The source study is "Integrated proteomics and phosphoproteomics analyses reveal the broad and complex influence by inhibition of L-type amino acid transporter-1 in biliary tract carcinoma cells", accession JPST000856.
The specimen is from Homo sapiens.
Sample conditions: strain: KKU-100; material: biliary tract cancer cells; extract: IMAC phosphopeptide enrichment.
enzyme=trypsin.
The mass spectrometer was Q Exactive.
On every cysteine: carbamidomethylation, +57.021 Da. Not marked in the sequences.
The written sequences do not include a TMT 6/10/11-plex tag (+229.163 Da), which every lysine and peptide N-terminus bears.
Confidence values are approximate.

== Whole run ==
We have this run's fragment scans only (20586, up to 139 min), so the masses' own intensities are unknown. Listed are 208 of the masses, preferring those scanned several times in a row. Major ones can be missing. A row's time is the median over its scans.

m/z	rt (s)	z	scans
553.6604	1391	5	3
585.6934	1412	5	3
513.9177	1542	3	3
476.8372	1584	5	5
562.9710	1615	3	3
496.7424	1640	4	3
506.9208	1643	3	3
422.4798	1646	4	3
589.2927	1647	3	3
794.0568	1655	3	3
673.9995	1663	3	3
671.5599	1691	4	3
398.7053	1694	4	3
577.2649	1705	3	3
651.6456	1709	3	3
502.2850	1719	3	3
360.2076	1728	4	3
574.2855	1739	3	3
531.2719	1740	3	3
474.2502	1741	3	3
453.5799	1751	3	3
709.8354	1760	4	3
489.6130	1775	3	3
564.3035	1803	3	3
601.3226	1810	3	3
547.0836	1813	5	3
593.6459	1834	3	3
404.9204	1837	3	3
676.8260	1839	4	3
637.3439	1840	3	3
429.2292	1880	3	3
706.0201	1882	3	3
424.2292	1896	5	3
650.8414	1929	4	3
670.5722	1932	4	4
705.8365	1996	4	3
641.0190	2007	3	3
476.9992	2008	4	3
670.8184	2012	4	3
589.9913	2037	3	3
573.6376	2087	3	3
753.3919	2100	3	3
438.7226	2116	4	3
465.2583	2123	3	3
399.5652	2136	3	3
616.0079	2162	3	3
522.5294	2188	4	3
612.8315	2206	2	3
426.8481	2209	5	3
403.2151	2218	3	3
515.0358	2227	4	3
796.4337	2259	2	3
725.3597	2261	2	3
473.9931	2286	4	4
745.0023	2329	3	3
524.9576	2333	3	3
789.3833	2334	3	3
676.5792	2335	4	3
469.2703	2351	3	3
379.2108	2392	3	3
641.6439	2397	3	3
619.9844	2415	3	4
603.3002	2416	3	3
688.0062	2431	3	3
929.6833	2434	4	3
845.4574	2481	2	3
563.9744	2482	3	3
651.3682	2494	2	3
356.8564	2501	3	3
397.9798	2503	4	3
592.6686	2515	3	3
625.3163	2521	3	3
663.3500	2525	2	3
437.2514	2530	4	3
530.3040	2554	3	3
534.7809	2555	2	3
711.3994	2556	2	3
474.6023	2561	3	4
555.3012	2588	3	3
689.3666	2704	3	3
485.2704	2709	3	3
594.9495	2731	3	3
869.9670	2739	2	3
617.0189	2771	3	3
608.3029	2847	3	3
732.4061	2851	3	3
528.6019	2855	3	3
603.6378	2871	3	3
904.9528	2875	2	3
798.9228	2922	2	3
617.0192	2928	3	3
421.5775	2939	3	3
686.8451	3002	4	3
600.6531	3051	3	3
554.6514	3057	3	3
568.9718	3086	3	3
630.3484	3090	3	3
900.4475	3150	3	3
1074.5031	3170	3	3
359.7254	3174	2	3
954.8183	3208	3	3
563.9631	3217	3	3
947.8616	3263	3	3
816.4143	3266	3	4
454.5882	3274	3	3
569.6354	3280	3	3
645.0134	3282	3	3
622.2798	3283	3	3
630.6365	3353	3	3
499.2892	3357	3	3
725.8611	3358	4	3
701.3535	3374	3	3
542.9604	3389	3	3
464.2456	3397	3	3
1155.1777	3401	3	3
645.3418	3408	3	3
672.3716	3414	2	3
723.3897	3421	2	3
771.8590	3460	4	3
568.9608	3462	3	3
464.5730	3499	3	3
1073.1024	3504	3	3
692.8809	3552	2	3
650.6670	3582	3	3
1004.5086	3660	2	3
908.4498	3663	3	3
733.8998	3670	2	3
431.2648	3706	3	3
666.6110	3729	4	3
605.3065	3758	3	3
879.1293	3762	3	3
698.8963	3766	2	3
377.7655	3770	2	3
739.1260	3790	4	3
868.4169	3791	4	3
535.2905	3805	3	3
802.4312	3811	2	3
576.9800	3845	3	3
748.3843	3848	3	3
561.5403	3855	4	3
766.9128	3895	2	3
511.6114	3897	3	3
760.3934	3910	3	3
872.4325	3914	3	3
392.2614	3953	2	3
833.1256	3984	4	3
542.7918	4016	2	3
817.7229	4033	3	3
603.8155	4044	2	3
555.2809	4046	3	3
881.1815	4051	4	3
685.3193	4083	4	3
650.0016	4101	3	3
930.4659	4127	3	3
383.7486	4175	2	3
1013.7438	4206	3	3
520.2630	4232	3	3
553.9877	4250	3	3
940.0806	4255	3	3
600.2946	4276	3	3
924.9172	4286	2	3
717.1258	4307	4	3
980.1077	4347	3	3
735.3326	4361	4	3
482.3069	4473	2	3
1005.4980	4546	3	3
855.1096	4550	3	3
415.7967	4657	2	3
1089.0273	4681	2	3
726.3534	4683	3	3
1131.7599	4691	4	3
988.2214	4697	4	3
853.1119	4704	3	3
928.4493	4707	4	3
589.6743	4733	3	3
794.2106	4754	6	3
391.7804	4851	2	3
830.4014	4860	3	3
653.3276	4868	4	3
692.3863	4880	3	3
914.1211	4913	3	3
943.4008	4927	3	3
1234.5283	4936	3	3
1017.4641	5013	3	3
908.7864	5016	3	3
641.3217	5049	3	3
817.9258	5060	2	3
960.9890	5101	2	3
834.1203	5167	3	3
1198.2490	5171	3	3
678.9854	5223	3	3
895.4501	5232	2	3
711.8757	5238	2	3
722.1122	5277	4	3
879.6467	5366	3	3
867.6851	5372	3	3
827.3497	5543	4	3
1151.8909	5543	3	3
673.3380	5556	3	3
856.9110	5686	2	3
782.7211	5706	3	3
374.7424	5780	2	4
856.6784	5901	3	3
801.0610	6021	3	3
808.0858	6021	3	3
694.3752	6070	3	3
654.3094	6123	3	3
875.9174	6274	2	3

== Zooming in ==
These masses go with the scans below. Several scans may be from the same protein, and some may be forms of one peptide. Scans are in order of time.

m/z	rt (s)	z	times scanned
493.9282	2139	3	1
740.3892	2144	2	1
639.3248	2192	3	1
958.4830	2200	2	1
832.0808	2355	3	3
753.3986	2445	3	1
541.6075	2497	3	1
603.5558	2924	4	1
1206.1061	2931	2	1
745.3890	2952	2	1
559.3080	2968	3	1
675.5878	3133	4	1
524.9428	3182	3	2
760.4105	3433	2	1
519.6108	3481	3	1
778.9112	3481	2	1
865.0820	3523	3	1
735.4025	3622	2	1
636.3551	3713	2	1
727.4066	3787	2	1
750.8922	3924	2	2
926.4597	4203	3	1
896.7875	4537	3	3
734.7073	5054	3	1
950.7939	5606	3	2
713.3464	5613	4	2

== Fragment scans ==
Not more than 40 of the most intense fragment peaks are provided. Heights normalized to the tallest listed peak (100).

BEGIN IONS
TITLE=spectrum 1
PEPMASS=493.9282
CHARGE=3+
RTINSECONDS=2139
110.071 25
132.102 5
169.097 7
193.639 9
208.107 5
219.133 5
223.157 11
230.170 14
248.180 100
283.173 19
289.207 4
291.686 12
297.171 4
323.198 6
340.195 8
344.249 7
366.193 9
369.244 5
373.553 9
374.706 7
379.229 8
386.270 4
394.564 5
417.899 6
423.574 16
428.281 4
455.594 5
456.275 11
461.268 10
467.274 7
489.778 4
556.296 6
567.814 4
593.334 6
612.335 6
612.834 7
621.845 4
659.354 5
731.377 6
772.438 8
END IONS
Assignment: RSEEDEEK (confidence 80%)
Peak labels: b1 2+ = 193.639; tag ion = 230.170; b4 2+ = 366.193; b1 = 386.270; b2-NH3 = 456.275; b4 = 731.377

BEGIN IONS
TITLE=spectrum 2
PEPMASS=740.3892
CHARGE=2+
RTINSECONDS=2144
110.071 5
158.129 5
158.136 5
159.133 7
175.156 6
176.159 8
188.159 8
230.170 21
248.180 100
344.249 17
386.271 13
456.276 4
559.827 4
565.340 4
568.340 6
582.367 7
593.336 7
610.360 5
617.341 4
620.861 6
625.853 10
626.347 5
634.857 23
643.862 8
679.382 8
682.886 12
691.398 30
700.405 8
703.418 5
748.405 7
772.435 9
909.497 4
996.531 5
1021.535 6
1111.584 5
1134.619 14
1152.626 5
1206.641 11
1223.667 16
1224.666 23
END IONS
Assignment: RSEEDEEK (confidence 60%)
Peak labels: tag ion = 230.170; b1 = 386.271; b2-NH3 = 456.276; y3-NH3 = 617.341

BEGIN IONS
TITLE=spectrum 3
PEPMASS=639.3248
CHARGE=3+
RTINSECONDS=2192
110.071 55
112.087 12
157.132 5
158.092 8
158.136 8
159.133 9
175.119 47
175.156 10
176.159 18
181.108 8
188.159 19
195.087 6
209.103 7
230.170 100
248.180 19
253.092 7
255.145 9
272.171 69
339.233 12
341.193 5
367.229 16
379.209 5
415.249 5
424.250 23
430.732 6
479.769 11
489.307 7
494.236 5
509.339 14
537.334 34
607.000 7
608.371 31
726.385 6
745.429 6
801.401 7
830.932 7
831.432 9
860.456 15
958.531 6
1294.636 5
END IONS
Assignment: HGLAHDEMKS[Phospho]PR (confidence 99%)
Peak labels: H immonium = 110.071; R-NH3 immonium = 112.087; y1-NH3 = 158.092; y1 = 175.119; internal-AH-CO = 181.108; internal-AH = 209.103; tag ion = 230.170; internal-HD = 253.092; y2-NH3 = 255.145; y2 = 272.171; a1 = 339.233; y3-H3PO4 = 341.193; b1 = 367.229; internal-GLAH = 379.209; y5-H3PO4 2+ = 415.249; b2 = 424.250; b6 2+ = 430.732; y6-H3PO4 2+ = 479.769; internal-MK = 489.307; a3 = 509.339; b3 = 537.334; b4 = 608.371; y11-H3PO4 2+ = 726.385; b5 = 745.429; b6 = 860.456; y6-H3PO4 = 958.531

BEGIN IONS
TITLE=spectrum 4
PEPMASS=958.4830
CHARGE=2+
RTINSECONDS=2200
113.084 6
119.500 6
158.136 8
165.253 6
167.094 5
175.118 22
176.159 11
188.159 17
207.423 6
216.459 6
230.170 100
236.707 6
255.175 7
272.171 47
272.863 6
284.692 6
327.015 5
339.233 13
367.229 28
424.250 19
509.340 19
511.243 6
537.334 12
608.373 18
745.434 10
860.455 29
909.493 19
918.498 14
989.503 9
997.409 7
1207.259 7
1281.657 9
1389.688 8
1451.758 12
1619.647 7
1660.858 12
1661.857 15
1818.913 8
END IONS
The same neutral mass as scan 3, in a different charge state and at about the same time. Recurring here: that scan's b1, b2, b3, b4, b5, b6, y1 and y2.
Assignment: HGLAHDEMKS[Phospho]PR (confidence 99%)
Peak labels: y1 = 175.118; tag ion = 230.170; y2 = 272.171; a1 = 339.233; b1 = 367.229; b2 = 424.250; a3 = 509.340; b3 = 537.334; b4 = 608.373; b5 = 745.434; b6 = 860.455; p-H3PO4 2+ = 909.493; b7 = 989.503; y9-H3PO4 = 1281.657; y11-H3PO4 = 1451.758

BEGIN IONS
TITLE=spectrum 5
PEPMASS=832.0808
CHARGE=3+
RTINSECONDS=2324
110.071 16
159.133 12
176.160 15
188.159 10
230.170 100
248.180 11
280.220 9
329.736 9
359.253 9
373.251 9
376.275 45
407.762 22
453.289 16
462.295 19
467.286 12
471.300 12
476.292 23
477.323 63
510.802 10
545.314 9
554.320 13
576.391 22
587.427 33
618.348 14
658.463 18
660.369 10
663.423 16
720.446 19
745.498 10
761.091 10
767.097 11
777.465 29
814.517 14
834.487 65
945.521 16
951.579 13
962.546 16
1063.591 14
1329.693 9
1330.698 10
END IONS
Assignment: not identified

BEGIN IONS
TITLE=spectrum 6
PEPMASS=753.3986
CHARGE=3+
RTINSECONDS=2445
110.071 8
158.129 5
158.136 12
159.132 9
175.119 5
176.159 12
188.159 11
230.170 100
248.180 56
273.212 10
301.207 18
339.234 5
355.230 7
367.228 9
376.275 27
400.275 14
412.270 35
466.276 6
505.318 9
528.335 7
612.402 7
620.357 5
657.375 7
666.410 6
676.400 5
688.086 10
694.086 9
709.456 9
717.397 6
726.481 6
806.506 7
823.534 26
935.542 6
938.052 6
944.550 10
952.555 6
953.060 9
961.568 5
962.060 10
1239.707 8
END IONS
Assignment: AVQEKS[Phospho]SS[Phospho]PPPRK (confidence 55%) or AVQEKSS[Phospho]S[Phospho]PPPRK (confidence 40%) or AVQEKS[Phospho]S[Phospho]SPPPRK (confidence 5%)
Peak labels, taking the likeliest candidate: tag ion = 230.170; a1 = 273.212; b1 = 301.207; y4-NH3 2+ = 355.230; y1 = 376.275; b2 = 400.275; y5 2+ = 412.270; b3 = 528.335; y3-NH3 = 612.402; b4 = 657.375; y4-NH3 = 709.456; y4 = 726.481; y5-NH3 = 806.506; y5 = 823.534

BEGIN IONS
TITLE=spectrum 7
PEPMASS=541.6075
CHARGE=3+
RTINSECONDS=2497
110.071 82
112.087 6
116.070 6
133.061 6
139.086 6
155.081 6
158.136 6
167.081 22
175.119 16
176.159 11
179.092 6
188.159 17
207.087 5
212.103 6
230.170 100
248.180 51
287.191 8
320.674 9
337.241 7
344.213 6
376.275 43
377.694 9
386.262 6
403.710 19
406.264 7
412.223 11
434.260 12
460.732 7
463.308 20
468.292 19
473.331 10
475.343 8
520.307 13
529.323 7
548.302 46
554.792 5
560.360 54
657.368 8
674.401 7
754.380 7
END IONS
Assignment: GFNHS[Phospho]PNPSK (confidence 99%)
Peak labels: H immonium = 110.071; internal-PN = 212.103; tag ion = 230.170; b1 = 287.191; y1 = 376.275; b5-H3PO4 2+ = 377.694; a2 = 406.264; b2 = 434.260; y2 = 463.308; a3 = 520.307; b3 = 548.302; y3 = 560.360; y4 = 674.401; b5-H3PO4 = 754.380

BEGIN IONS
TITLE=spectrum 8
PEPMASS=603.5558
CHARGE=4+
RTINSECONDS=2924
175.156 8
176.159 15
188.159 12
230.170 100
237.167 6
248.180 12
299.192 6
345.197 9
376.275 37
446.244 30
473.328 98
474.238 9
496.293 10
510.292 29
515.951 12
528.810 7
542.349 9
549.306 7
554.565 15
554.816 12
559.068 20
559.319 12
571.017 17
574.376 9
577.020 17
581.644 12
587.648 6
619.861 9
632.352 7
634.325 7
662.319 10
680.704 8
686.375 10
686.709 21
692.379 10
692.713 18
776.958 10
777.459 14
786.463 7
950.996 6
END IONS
Assignment: TDSEKPFRGS[Phospho]QS[Phospho]PK (confidence 98%)
Peak labels: tag ion = 230.170; y2 2+ = 237.167; y1 = 376.275; b2 = 446.244; y2 = 473.328; b5 2+ = 510.292; y3-H3PO4 = 542.349; b7 2+ = 632.352; a4 = 634.325; b4 = 662.319

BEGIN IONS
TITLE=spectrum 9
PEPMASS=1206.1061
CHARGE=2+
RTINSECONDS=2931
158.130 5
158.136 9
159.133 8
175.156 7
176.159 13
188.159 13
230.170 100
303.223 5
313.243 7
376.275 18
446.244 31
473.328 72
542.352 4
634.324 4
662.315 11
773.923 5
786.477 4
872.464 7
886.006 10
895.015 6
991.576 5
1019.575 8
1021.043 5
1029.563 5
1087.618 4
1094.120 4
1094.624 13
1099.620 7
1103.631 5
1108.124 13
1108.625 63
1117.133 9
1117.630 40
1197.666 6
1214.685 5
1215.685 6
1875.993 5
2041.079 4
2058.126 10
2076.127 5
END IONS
Assignment: TDSEKPFRGS[Phospho]QS[Phospho]PK (confidence 45%) or TDS[Phospho]EKPFRGSQS[Phospho]PK (confidence 40%)
Peak labels, taking the likeliest candidate: tag ion = 230.170; a1 = 303.223; y1 = 376.275; b2 = 446.244; y2 = 473.328; y3-H3PO4 = 542.352; a4 = 634.324; b4 = 662.315; a5 = 991.576; b5 = 1019.575

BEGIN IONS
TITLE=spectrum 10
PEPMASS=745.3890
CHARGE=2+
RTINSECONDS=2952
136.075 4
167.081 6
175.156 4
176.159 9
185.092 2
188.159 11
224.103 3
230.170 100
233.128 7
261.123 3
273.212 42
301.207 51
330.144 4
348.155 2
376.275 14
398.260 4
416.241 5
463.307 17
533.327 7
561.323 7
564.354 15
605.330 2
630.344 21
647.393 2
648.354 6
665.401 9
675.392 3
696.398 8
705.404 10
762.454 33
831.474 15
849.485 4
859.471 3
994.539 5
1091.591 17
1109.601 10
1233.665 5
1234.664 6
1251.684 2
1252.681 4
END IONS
Assignment: APYS[Phospho]PTTSK (confidence 99%)
Peak labels: Y immonium = 136.075; tag ion = 230.170; internal-PY-CO = 233.128; internal-PY = 261.123; a1 = 273.212; b1 = 301.207; y1 = 376.275; b2 = 398.260; y6-H3PO4 2+ = 416.241; y2 = 463.307; a3 = 533.327; b3 = 561.323; y3 = 564.354; b4-H3PO4 = 630.344; y4-H2O = 647.393; y4 = 665.401; p-H3PO4 2+ = 696.398; y5 = 762.454; y6-H3PO4 = 831.474; y7-H3PO4 = 994.539; y8-H3PO4 = 1091.591

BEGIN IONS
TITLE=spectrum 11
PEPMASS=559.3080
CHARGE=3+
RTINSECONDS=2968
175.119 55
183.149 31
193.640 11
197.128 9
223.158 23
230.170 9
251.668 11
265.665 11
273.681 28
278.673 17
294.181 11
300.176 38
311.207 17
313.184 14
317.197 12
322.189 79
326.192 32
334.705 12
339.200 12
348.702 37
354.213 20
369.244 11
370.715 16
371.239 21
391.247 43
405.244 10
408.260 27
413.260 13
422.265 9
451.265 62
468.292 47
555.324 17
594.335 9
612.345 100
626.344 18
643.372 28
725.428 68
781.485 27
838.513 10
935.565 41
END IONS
Assignment: RSTS[Phospho]PIIGSPPVR (confidence 45%) or RST[Phospho]SPIIGSPPVR (confidence 40%) or RS[Phospho]TSPIIGSPPVR (confidence 15%)
Peak labels, taking the likeliest candidate: y1 = 175.119; b1 2+ = 193.640; internal-PV = 197.128; tag ion = 230.170; b3-H2O 2+ = 278.673; internal-PPV = 294.181; b4-H3PO4 2+ = 322.189; y3-NH3 = 354.213; b5-H3PO4 2+ = 370.715; y3 = 371.239; y4-NH3 = 451.265; y4 = 468.292; y5 = 555.324; y6-H2O = 594.335; y6 = 612.345; b4-H3PO4 = 643.372; y7 = 725.428; y8 = 838.513; y9 = 935.565

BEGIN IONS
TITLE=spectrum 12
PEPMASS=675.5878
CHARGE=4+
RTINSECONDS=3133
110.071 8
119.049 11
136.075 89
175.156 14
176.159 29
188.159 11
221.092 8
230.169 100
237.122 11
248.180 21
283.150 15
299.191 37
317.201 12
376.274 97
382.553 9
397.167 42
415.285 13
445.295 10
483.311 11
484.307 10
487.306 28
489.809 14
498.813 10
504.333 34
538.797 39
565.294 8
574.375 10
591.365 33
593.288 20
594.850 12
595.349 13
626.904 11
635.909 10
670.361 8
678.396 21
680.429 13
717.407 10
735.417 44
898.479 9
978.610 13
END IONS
Assignment: S[Phospho]PVGKS[Phospho]PPSTGSTYGSSQK (confidence 80%) or S[Phospho]PVGKSPPS[Phospho]TGSTYGSSQK (confidence 5%)
Peak labels, taking the likeliest candidate: Y immonium = 136.075; internal-YG = 221.092; tag ion = 230.169; y1 = 376.274; b1 = 397.167; internal-GK = 415.285; y2-NH3 = 487.306; y2 = 504.333; b6-H3PO4 2+ = 538.797; a3 = 565.294; y3 = 591.365; b3 = 593.288; y4 = 678.396; y5-H2O = 717.407; y5 = 735.417; y6 = 898.479

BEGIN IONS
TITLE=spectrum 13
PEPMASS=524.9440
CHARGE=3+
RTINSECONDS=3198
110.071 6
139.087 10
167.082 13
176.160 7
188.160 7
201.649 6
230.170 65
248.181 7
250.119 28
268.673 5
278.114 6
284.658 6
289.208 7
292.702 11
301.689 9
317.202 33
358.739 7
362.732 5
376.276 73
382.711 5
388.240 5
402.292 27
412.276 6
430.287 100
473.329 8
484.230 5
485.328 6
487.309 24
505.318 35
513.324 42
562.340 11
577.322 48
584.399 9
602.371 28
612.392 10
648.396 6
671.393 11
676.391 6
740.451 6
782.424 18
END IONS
Assignment: SIM[Oxidation]VQS[Phospho]PEK (confidence 99%)
Peak labels: tag ion = 230.170; a1 = 289.208; y3 2+ = 301.689; b1 = 317.202; y1 = 376.276; a2 = 402.292; b2-H2O = 412.276; b2 = 430.287; y2-H2O = 487.309; y2 = 505.318; b3-CH4SO = 513.324; b3 = 577.322; y3 = 602.371; b4-CH4SO = 612.392; a4 = 648.396; y4-H3PO4 = 671.393; b4 = 676.391; b5-CH4SO = 740.451

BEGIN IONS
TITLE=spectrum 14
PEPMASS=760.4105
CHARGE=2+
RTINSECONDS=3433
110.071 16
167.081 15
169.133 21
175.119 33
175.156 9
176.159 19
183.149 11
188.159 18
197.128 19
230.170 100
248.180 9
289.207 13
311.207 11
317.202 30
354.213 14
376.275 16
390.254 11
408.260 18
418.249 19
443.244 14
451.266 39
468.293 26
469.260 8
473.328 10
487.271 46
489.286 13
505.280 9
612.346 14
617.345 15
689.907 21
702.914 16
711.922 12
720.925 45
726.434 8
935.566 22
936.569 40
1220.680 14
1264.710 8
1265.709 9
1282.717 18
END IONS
Assignment: STS[Phospho]PIIGSPPVR (confidence 99%)
Peak labels: y1 = 175.119; tag ion = 230.170; a1 = 289.207; b1 = 317.202; y3-NH3 = 354.213; a2 = 390.254; b2 = 418.249; y4-NH3 = 451.266; y4 = 468.293; b3-H3PO4 = 487.271; y6 = 612.346; y9 = 935.566

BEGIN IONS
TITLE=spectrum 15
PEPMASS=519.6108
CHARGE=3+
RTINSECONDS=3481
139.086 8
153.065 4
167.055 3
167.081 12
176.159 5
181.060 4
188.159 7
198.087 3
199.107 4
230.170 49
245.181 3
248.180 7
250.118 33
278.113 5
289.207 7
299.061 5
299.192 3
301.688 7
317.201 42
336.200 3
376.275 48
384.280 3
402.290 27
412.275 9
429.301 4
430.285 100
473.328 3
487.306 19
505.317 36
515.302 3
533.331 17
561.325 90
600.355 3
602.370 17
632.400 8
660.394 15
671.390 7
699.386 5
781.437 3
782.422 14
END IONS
Relative to scan 13, the neutral mass is about 16.00 Da lighter. The peaks in common include scan 13's b1, b2, y1, y2, y3 and y3 2+. Shifted by that mass: that scan's b3 to 561.325, b4 to 660.394.
Assignment: SIMVQS[Phospho]PEK (confidence 99%)
Peak labels: tag ion = 230.170; a1 = 289.207; y3 2+ = 301.688; b1 = 317.201; y4-H3PO4 2+ = 336.200; y1 = 376.275; a2 = 402.290; b2-H2O = 412.275; b2 = 430.285; y2-H2O = 487.306; y2 = 505.317; a3 = 533.331; b3 = 561.325; y3 = 602.370; a4 = 632.400; b4 = 660.394; y4-H3PO4 = 671.390

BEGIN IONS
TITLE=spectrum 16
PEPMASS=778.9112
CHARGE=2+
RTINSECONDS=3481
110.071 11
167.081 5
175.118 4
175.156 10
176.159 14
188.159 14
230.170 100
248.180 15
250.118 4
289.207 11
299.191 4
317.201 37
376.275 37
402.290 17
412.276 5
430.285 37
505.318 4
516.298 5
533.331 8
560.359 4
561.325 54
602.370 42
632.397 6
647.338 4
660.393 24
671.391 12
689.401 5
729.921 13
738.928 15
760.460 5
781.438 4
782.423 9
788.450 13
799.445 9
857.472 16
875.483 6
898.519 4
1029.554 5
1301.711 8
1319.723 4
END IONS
Same neutral mass as scan 15, at another charge and at about the same time. Recurring here: that scan's b1, b2, b3, b4, y1, y2 and y3.
Assignment: SIMVQS[Phospho]PEK (confidence 99%)
Peak labels: tag ion = 230.170; a1 = 289.207; b1 = 317.201; y1 = 376.275; a2 = 402.290; b2-H2O = 412.276; b2 = 430.285; y2 = 505.318; a3 = 533.331; b3 = 561.325; y3 = 602.370; a4 = 632.397; b4 = 660.393; y4-H3PO4 = 671.391; p-H3PO4 2+ = 729.921; a5 = 760.460; b5 = 788.450; y5-H3PO4 = 799.445; b6-H3PO4 = 857.472; y6-H3PO4 = 898.519; y7-H3PO4 = 1029.554

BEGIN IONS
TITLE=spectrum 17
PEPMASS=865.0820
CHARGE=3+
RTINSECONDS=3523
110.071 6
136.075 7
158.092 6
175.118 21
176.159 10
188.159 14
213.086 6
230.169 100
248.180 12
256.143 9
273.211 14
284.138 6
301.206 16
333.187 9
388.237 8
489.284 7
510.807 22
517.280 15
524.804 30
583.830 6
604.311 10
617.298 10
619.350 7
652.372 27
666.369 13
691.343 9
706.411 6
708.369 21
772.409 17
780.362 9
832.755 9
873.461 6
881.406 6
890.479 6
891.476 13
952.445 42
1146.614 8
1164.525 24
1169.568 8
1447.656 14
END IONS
Assignment: ASESSKPWPDATYGTGS[Phospho]ASR (confidence 60%) or ASESSKPWPDATYGT[Phospho]GSASR (confidence 35%)
Peak labels, taking the likeliest candidate: Y immonium = 136.075; y1-NH3 = 158.092; y1 = 175.118; internal-PD = 213.086; tag ion = 230.169; internal-PW-CO = 256.143; a1 = 273.211; internal-PW = 284.138; b1 = 301.206; y3 = 333.187; b2 = 388.237; a3 = 489.284; b3 = 517.280; b6 2+ = 524.804; b4 = 604.311; y7-H3PO4 = 617.298; b8 2+ = 666.369; b5 = 691.343; b10 2+ = 772.409; y8-H3PO4 = 780.362; y9-H3PO4 = 881.406; y10-H3PO4 = 952.445; y12-H3PO4 = 1164.525; y14-H3PO4 = 1447.656

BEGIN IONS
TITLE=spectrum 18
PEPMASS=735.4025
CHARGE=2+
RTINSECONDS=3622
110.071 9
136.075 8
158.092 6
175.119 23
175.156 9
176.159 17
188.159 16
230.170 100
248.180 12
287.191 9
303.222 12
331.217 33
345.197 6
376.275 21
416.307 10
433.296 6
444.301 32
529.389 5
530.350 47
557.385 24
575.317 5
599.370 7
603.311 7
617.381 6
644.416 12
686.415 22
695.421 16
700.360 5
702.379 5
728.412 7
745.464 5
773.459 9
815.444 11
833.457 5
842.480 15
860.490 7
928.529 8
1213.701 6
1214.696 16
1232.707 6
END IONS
Assignment: TLLSES[Phospho]PGK (confidence 99%)
Peak labels: tag ion = 230.170; a1 = 303.222; b1 = 331.217; y1 = 376.275; a2 = 416.307; y2 = 433.296; b2 = 444.301; a3 = 529.389; y3 = 530.350; b3 = 557.385; y4-H3PO4 = 599.370; b4 = 644.416; p-H3PO4 2+ = 686.415; y5-H3PO4 = 728.412; a5 = 745.464; b5 = 773.459; y6-H3PO4 = 815.444; b6-H3PO4 = 842.480; y7-H3PO4 = 928.529

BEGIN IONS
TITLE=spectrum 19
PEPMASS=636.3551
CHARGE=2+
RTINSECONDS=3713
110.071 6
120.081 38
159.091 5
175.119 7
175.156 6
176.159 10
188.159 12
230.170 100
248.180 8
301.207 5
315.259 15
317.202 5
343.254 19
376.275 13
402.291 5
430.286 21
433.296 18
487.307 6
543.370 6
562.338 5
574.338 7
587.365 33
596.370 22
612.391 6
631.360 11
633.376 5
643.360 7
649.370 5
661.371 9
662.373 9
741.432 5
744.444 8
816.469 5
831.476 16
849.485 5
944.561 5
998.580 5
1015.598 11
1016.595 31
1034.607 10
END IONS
Assignment: LSLS[Phospho]EGK (confidence 99%)
Peak labels: tag ion = 230.170; a1 = 315.259; b1 = 343.254; y1 = 376.275; a2 = 402.291; b2 = 430.286; y2 = 433.296; b3 = 543.370; y3 = 562.338; p-H3PO4 2+ = 587.365; b4-H3PO4 = 612.391; y4-H3PO4 = 631.360; b5-H3PO4 = 741.432; y5-H3PO4 = 744.444; y6-H3PO4 = 831.476

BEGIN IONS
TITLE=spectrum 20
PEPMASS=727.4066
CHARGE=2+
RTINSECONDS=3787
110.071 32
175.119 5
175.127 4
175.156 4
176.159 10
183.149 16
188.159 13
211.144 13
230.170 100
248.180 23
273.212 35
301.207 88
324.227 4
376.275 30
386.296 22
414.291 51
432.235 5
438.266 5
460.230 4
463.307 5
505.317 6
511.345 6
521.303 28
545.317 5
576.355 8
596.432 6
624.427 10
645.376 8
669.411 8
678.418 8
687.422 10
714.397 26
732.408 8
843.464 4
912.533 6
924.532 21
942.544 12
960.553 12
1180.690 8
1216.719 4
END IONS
Assignment: ALPLSS[Phospho]AEK (confidence 85%) or ALPLS[Phospho]SAEK (confidence 10%)
Peak labels, taking the likeliest candidate: internal-LP-CO = 183.149; internal-LP = 211.144; tag ion = 230.170; a1 = 273.212; b1 = 301.207; internal-LPL = 324.227; y1 = 376.275; a2 = 386.296; b2 = 414.291; y2 = 505.317; b3 = 511.345; y3 = 576.355; a4 = 596.432; b4 = 624.427; y4-H3PO4 = 645.376; p-H3PO4 2+ = 678.418; y5-H3PO4 = 732.408; y7-H3PO4 = 942.544

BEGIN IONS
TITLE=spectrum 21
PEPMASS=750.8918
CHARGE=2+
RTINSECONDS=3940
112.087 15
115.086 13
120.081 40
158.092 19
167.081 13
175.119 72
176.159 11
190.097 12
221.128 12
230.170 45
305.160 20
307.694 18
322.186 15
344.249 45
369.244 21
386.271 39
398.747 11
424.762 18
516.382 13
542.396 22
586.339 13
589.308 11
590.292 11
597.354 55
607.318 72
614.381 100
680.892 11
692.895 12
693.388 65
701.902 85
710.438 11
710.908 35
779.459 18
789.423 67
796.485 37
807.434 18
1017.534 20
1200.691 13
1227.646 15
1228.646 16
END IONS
Assignment: RIDIS[Phospho]PSTFR (confidence 99%)
Peak labels: R-NH3 immonium = 112.087; F immonium = 120.081; y1-NH3 = 158.092; y1 = 175.119; tag ion = 230.170; y2-NH3 = 305.160; y2 = 322.186; b1 = 386.271; b5-H3PO4 2+ = 398.747; y5-H2O = 589.308; b3-NH3 = 597.354; y5 = 607.318; b3 = 614.381; p-H3PO4 2+ = 701.902; b4-NH3 = 710.438; y7-H3PO4 = 789.423; b5-H3PO4 = 796.485; y9-H3PO4 = 1017.534

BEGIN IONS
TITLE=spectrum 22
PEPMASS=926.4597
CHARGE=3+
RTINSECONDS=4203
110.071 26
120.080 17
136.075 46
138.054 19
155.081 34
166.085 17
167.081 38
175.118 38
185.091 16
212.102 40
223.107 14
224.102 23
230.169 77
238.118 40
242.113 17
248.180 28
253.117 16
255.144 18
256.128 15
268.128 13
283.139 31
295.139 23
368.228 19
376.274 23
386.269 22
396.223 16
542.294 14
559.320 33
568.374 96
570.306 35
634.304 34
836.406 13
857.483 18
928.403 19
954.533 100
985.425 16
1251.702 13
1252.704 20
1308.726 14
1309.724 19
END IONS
Assignment: M[Oxidation]TSS[Phospho]PVGPGTASAGPSLPGGALPTSVR (confidence 65%) or M[Oxidation]TS[Phospho]SPVGPGTASAGPSLPGGALPTSVR (confidence 15%) or M[Oxidation]T[Phospho]SSPVGPGTASAGPSLPGGALPTSVR (confidence 5%)
Peak labels, taking the likeliest candidate: y1 = 175.118; internal-GPG = 212.102; internal-GPS-H2O = 224.102; tag ion = 230.169; internal-PGT-H2O = 238.118; internal-GPS = 242.113; internal-PGT = 256.128; internal-PGGA = 283.139; internal-PGGAL = 396.223; y5-NH3 = 542.294; y5 = 559.320; b4-H3PO4 = 634.304; y9 = 857.483; b6 = 928.403; y10 = 954.533; b7 = 985.425; y13 = 1251.702; y13 isotope = 1252.704; y14 = 1308.726; y14 isotope = 1309.724

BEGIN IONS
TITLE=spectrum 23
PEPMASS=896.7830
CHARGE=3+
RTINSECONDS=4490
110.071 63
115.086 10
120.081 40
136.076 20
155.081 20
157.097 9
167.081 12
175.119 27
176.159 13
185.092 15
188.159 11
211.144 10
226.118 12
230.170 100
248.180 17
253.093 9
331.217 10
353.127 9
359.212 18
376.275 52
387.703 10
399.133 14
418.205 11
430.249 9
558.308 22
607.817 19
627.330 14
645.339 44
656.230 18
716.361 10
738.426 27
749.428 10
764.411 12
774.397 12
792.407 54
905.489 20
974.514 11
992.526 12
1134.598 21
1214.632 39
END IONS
Assignment: EAQSFISAAIEPESGKS[Phospho]NER (confidence 55%) or EAQSFISAAIEPES[Phospho]GKSNER (confidence 45%)
Peak labels, taking the likeliest candidate: F immonium = 120.081; y1 = 175.119; tag ion = 230.170; a1 = 331.217; b1 = 359.212; y3 = 418.205; b2 = 430.249; b3 = 558.308; y9-H3PO4 2+ = 607.817; b4-H2O = 627.330; b4 = 645.339; a5 = 764.411; b5-H2O = 774.397; b5 = 792.407; b6 = 905.489; b7-H2O = 974.514; b7 = 992.526; b9 = 1134.598; y9-H3PO4 = 1214.632

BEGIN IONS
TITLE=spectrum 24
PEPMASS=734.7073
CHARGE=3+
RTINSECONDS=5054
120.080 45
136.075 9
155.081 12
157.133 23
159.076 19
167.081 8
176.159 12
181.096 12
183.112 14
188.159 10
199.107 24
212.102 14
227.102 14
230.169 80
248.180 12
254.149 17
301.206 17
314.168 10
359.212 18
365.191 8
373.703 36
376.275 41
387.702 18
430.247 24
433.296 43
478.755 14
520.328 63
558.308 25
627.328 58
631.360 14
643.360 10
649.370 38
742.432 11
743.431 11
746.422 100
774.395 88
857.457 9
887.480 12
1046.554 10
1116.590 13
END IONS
Assignment: EAQS[Phospho]FISAAIEPESGK (confidence 99%)
Peak labels: F immonium = 120.080; internal-SA = 159.076; internal-EP-CO = 199.107; internal-EP = 227.102; tag ion = 230.169; internal-AIE = 314.168; b1 = 359.212; y1 = 376.275; b2 = 430.247; y2 = 433.296; y3 = 520.328; b3 = 558.308; b4-H3PO4 = 627.328; y4-H2O = 631.360; y4 = 649.370; y5 = 746.422; b5-H3PO4 = 774.395; y6-H2O = 857.457; b6-H3PO4 = 887.480; b9-H3PO4 = 1116.590

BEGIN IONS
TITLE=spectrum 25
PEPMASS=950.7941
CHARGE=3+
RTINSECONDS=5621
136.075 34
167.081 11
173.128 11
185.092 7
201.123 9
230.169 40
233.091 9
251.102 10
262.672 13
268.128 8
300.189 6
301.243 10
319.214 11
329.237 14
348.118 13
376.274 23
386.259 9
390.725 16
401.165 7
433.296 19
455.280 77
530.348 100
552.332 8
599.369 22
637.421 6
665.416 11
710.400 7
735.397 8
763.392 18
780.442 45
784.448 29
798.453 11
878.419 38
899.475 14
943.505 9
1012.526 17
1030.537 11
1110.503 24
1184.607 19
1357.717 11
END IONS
Assignment: VGS[Phospho]PLDYSLVDLPSTNGQS[Phospho]PGK with an M+1 precursor (confidence 98%)
Peak labels: Y immonium = 136.075; internal-PS-H2O = 167.081; internal-SL-CO = 173.128; internal-PS = 185.092; internal-SL = 201.123; tag ion = 230.169; internal-YS-H2O = 233.091; internal-YS = 251.102; y4-H3PO4 2+ = 300.189; a1 = 301.243; b1 = 329.237; y1 = 376.274; b2 = 386.259; y2 = 433.296; b3-H3PO4 = 455.280; y3 = 530.348; b4-H3PO4 = 552.332; y4-H3PO4 = 599.369; b5-H3PO4 = 665.416; a5 = 735.397; b5 = 763.392; b6-H3PO4 = 780.442; y6-H3PO4 = 784.448; b6 = 878.419; b7-H3PO4 = 943.505; b8-H3PO4 = 1030.537; b8-H2O = 1110.503; b11-H3PO4 = 1357.717

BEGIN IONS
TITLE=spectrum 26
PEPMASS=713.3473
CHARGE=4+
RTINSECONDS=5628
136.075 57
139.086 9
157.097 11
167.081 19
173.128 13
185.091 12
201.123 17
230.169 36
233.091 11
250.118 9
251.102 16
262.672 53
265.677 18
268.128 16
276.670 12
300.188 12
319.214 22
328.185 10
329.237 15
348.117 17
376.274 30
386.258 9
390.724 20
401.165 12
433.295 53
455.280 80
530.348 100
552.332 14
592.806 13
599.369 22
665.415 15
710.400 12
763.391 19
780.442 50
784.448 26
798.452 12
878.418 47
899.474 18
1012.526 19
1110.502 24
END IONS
Assignment: VGS[Phospho]PLDYSLVDLPSTNGQS[Phospho]PGK with an M+1 precursor (confidence 98%)
Peak labels: Y immonium = 136.075; internal-PS-CO = 157.097; internal-PS-H2O = 167.081; internal-SL-CO = 173.128; internal-PS = 185.091; internal-SL = 201.123; tag ion = 230.169; internal-YS-H2O = 233.091; internal-YS = 251.102; y3 2+ = 265.677; y4-H3PO4 2+ = 300.188; internal-LVD = 328.185; b1 = 329.237; y1 = 376.274; b2 = 386.258; y2 = 433.295; b3-H3PO4 = 455.280; y3 = 530.348; b4-H3PO4 = 552.332; y4-H3PO4 = 599.369; b5-H3PO4 = 665.415; b5 = 763.391; b6-H3PO4 = 780.442; y6-H3PO4 = 784.448; b6 = 878.418; b8-H2O = 1110.502

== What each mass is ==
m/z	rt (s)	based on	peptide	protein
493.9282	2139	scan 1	RSEEDEEK (uncertain)	DICER1, if the peptide is right
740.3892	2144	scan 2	RSEEDEEK (uncertain)	DICER1, if the peptide is right
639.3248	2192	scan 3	HGLAHDEMKS[Phospho]PR	THRAP3
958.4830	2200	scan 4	HGLAHDEMKS[Phospho]PR	THRAP3
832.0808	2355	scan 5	unlabelled	-
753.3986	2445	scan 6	AVQEKS[Phospho]SS[Phospho]PPPRK (site uncertain)	THRAP3
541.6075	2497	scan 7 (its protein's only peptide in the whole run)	GFNHS[Phospho]PNPSK	ZNF195 (rests on one peptide)
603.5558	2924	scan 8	TDSEKPFRGS[Phospho]QS[Phospho]PK	THRAP3
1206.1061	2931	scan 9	TDSEKPFRGS[Phospho]QS[Phospho]PK (site uncertain)	THRAP3
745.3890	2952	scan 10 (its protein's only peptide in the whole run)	APYS[Phospho]PTTSK	VCPIP1 (rests on one peptide)
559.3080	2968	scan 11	RSTS[Phospho]PIIGSPPVR (site uncertain)	PATL1
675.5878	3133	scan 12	S[Phospho]PVGKS[Phospho]PPSTGSTYGSSQK (site uncertain)	THRAP3
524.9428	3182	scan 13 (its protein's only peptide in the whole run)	SIM[Oxidation]VQS[Phospho]PEK	WRN (rests on one peptide)
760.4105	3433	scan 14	STS[Phospho]PIIGSPPVR	PATL1
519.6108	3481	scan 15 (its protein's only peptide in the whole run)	SIMVQS[Phospho]PEK	WRN (rests on one peptide)
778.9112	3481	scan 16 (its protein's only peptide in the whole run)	SIMVQS[Phospho]PEK	WRN (rests on one peptide)
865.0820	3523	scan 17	ASESSKPWPDATYGTGS[Phospho]ASR (site uncertain)	THRAP3
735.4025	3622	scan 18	TLLSES[Phospho]PGK	DICER1
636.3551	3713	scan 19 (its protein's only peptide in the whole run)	LSLS[Phospho]EGK	GLYR1 (rests on one peptide)
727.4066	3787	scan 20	ALPLSS[Phospho]AEK (site uncertain)	DICER1
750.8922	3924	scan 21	RIDIS[Phospho]PSTFR	THRAP3
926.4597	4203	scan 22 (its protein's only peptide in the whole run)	M[Oxidation]TSS[Phospho]PVGPGTASAGPSLPGGALPTSVR (site uncertain)	NCOA6 (rests on one peptide)
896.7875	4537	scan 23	EAQSFISAAIEPESGKS[Phospho]NER (site uncertain)	SREK1
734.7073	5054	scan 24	EAQS[Phospho]FISAAIEPESGK	SREK1
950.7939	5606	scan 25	VGS[Phospho]PLDYSLVDLPSTNGQS[Phospho]PGK with an M+1 precursor	RSF1
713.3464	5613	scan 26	VGS[Phospho]PLDYSLVDLPSTNGQS[Phospho]PGK with an M+1 precursor	RSF1

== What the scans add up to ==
- Scans 3, 4, 6, 8, 9, 12, 17 and 21: 6 peptides of Thyroid hormone receptor-associated protein 3 (THRAP3, Q9Y2W1). These scans cover residues 216-235, 315-333, 397-410, 528-540, 678-687 and 689-700 of its 955 residues.
- Scans 11 and 14: 2 peptides of Protein PAT1 homolog 1 (PATL1, Q86TB9). These scans cover residues 176-188 of its 770 residues.
- Scans 18 and 20: 2 peptides of Endoribonuclease Dicer (DICER1, Q9UPY3). These scans cover residues 1011-1019 and 1155-1163 of its 1922 residues. Scans 1 and 2 may belong here too.
- Scans 23 and 24: 2 peptides of Splicing regulatory glutamine/lysine-rich protein 1 (SREK1, Q8WXA9). These scans cover residues 168-187 of its 508 residues.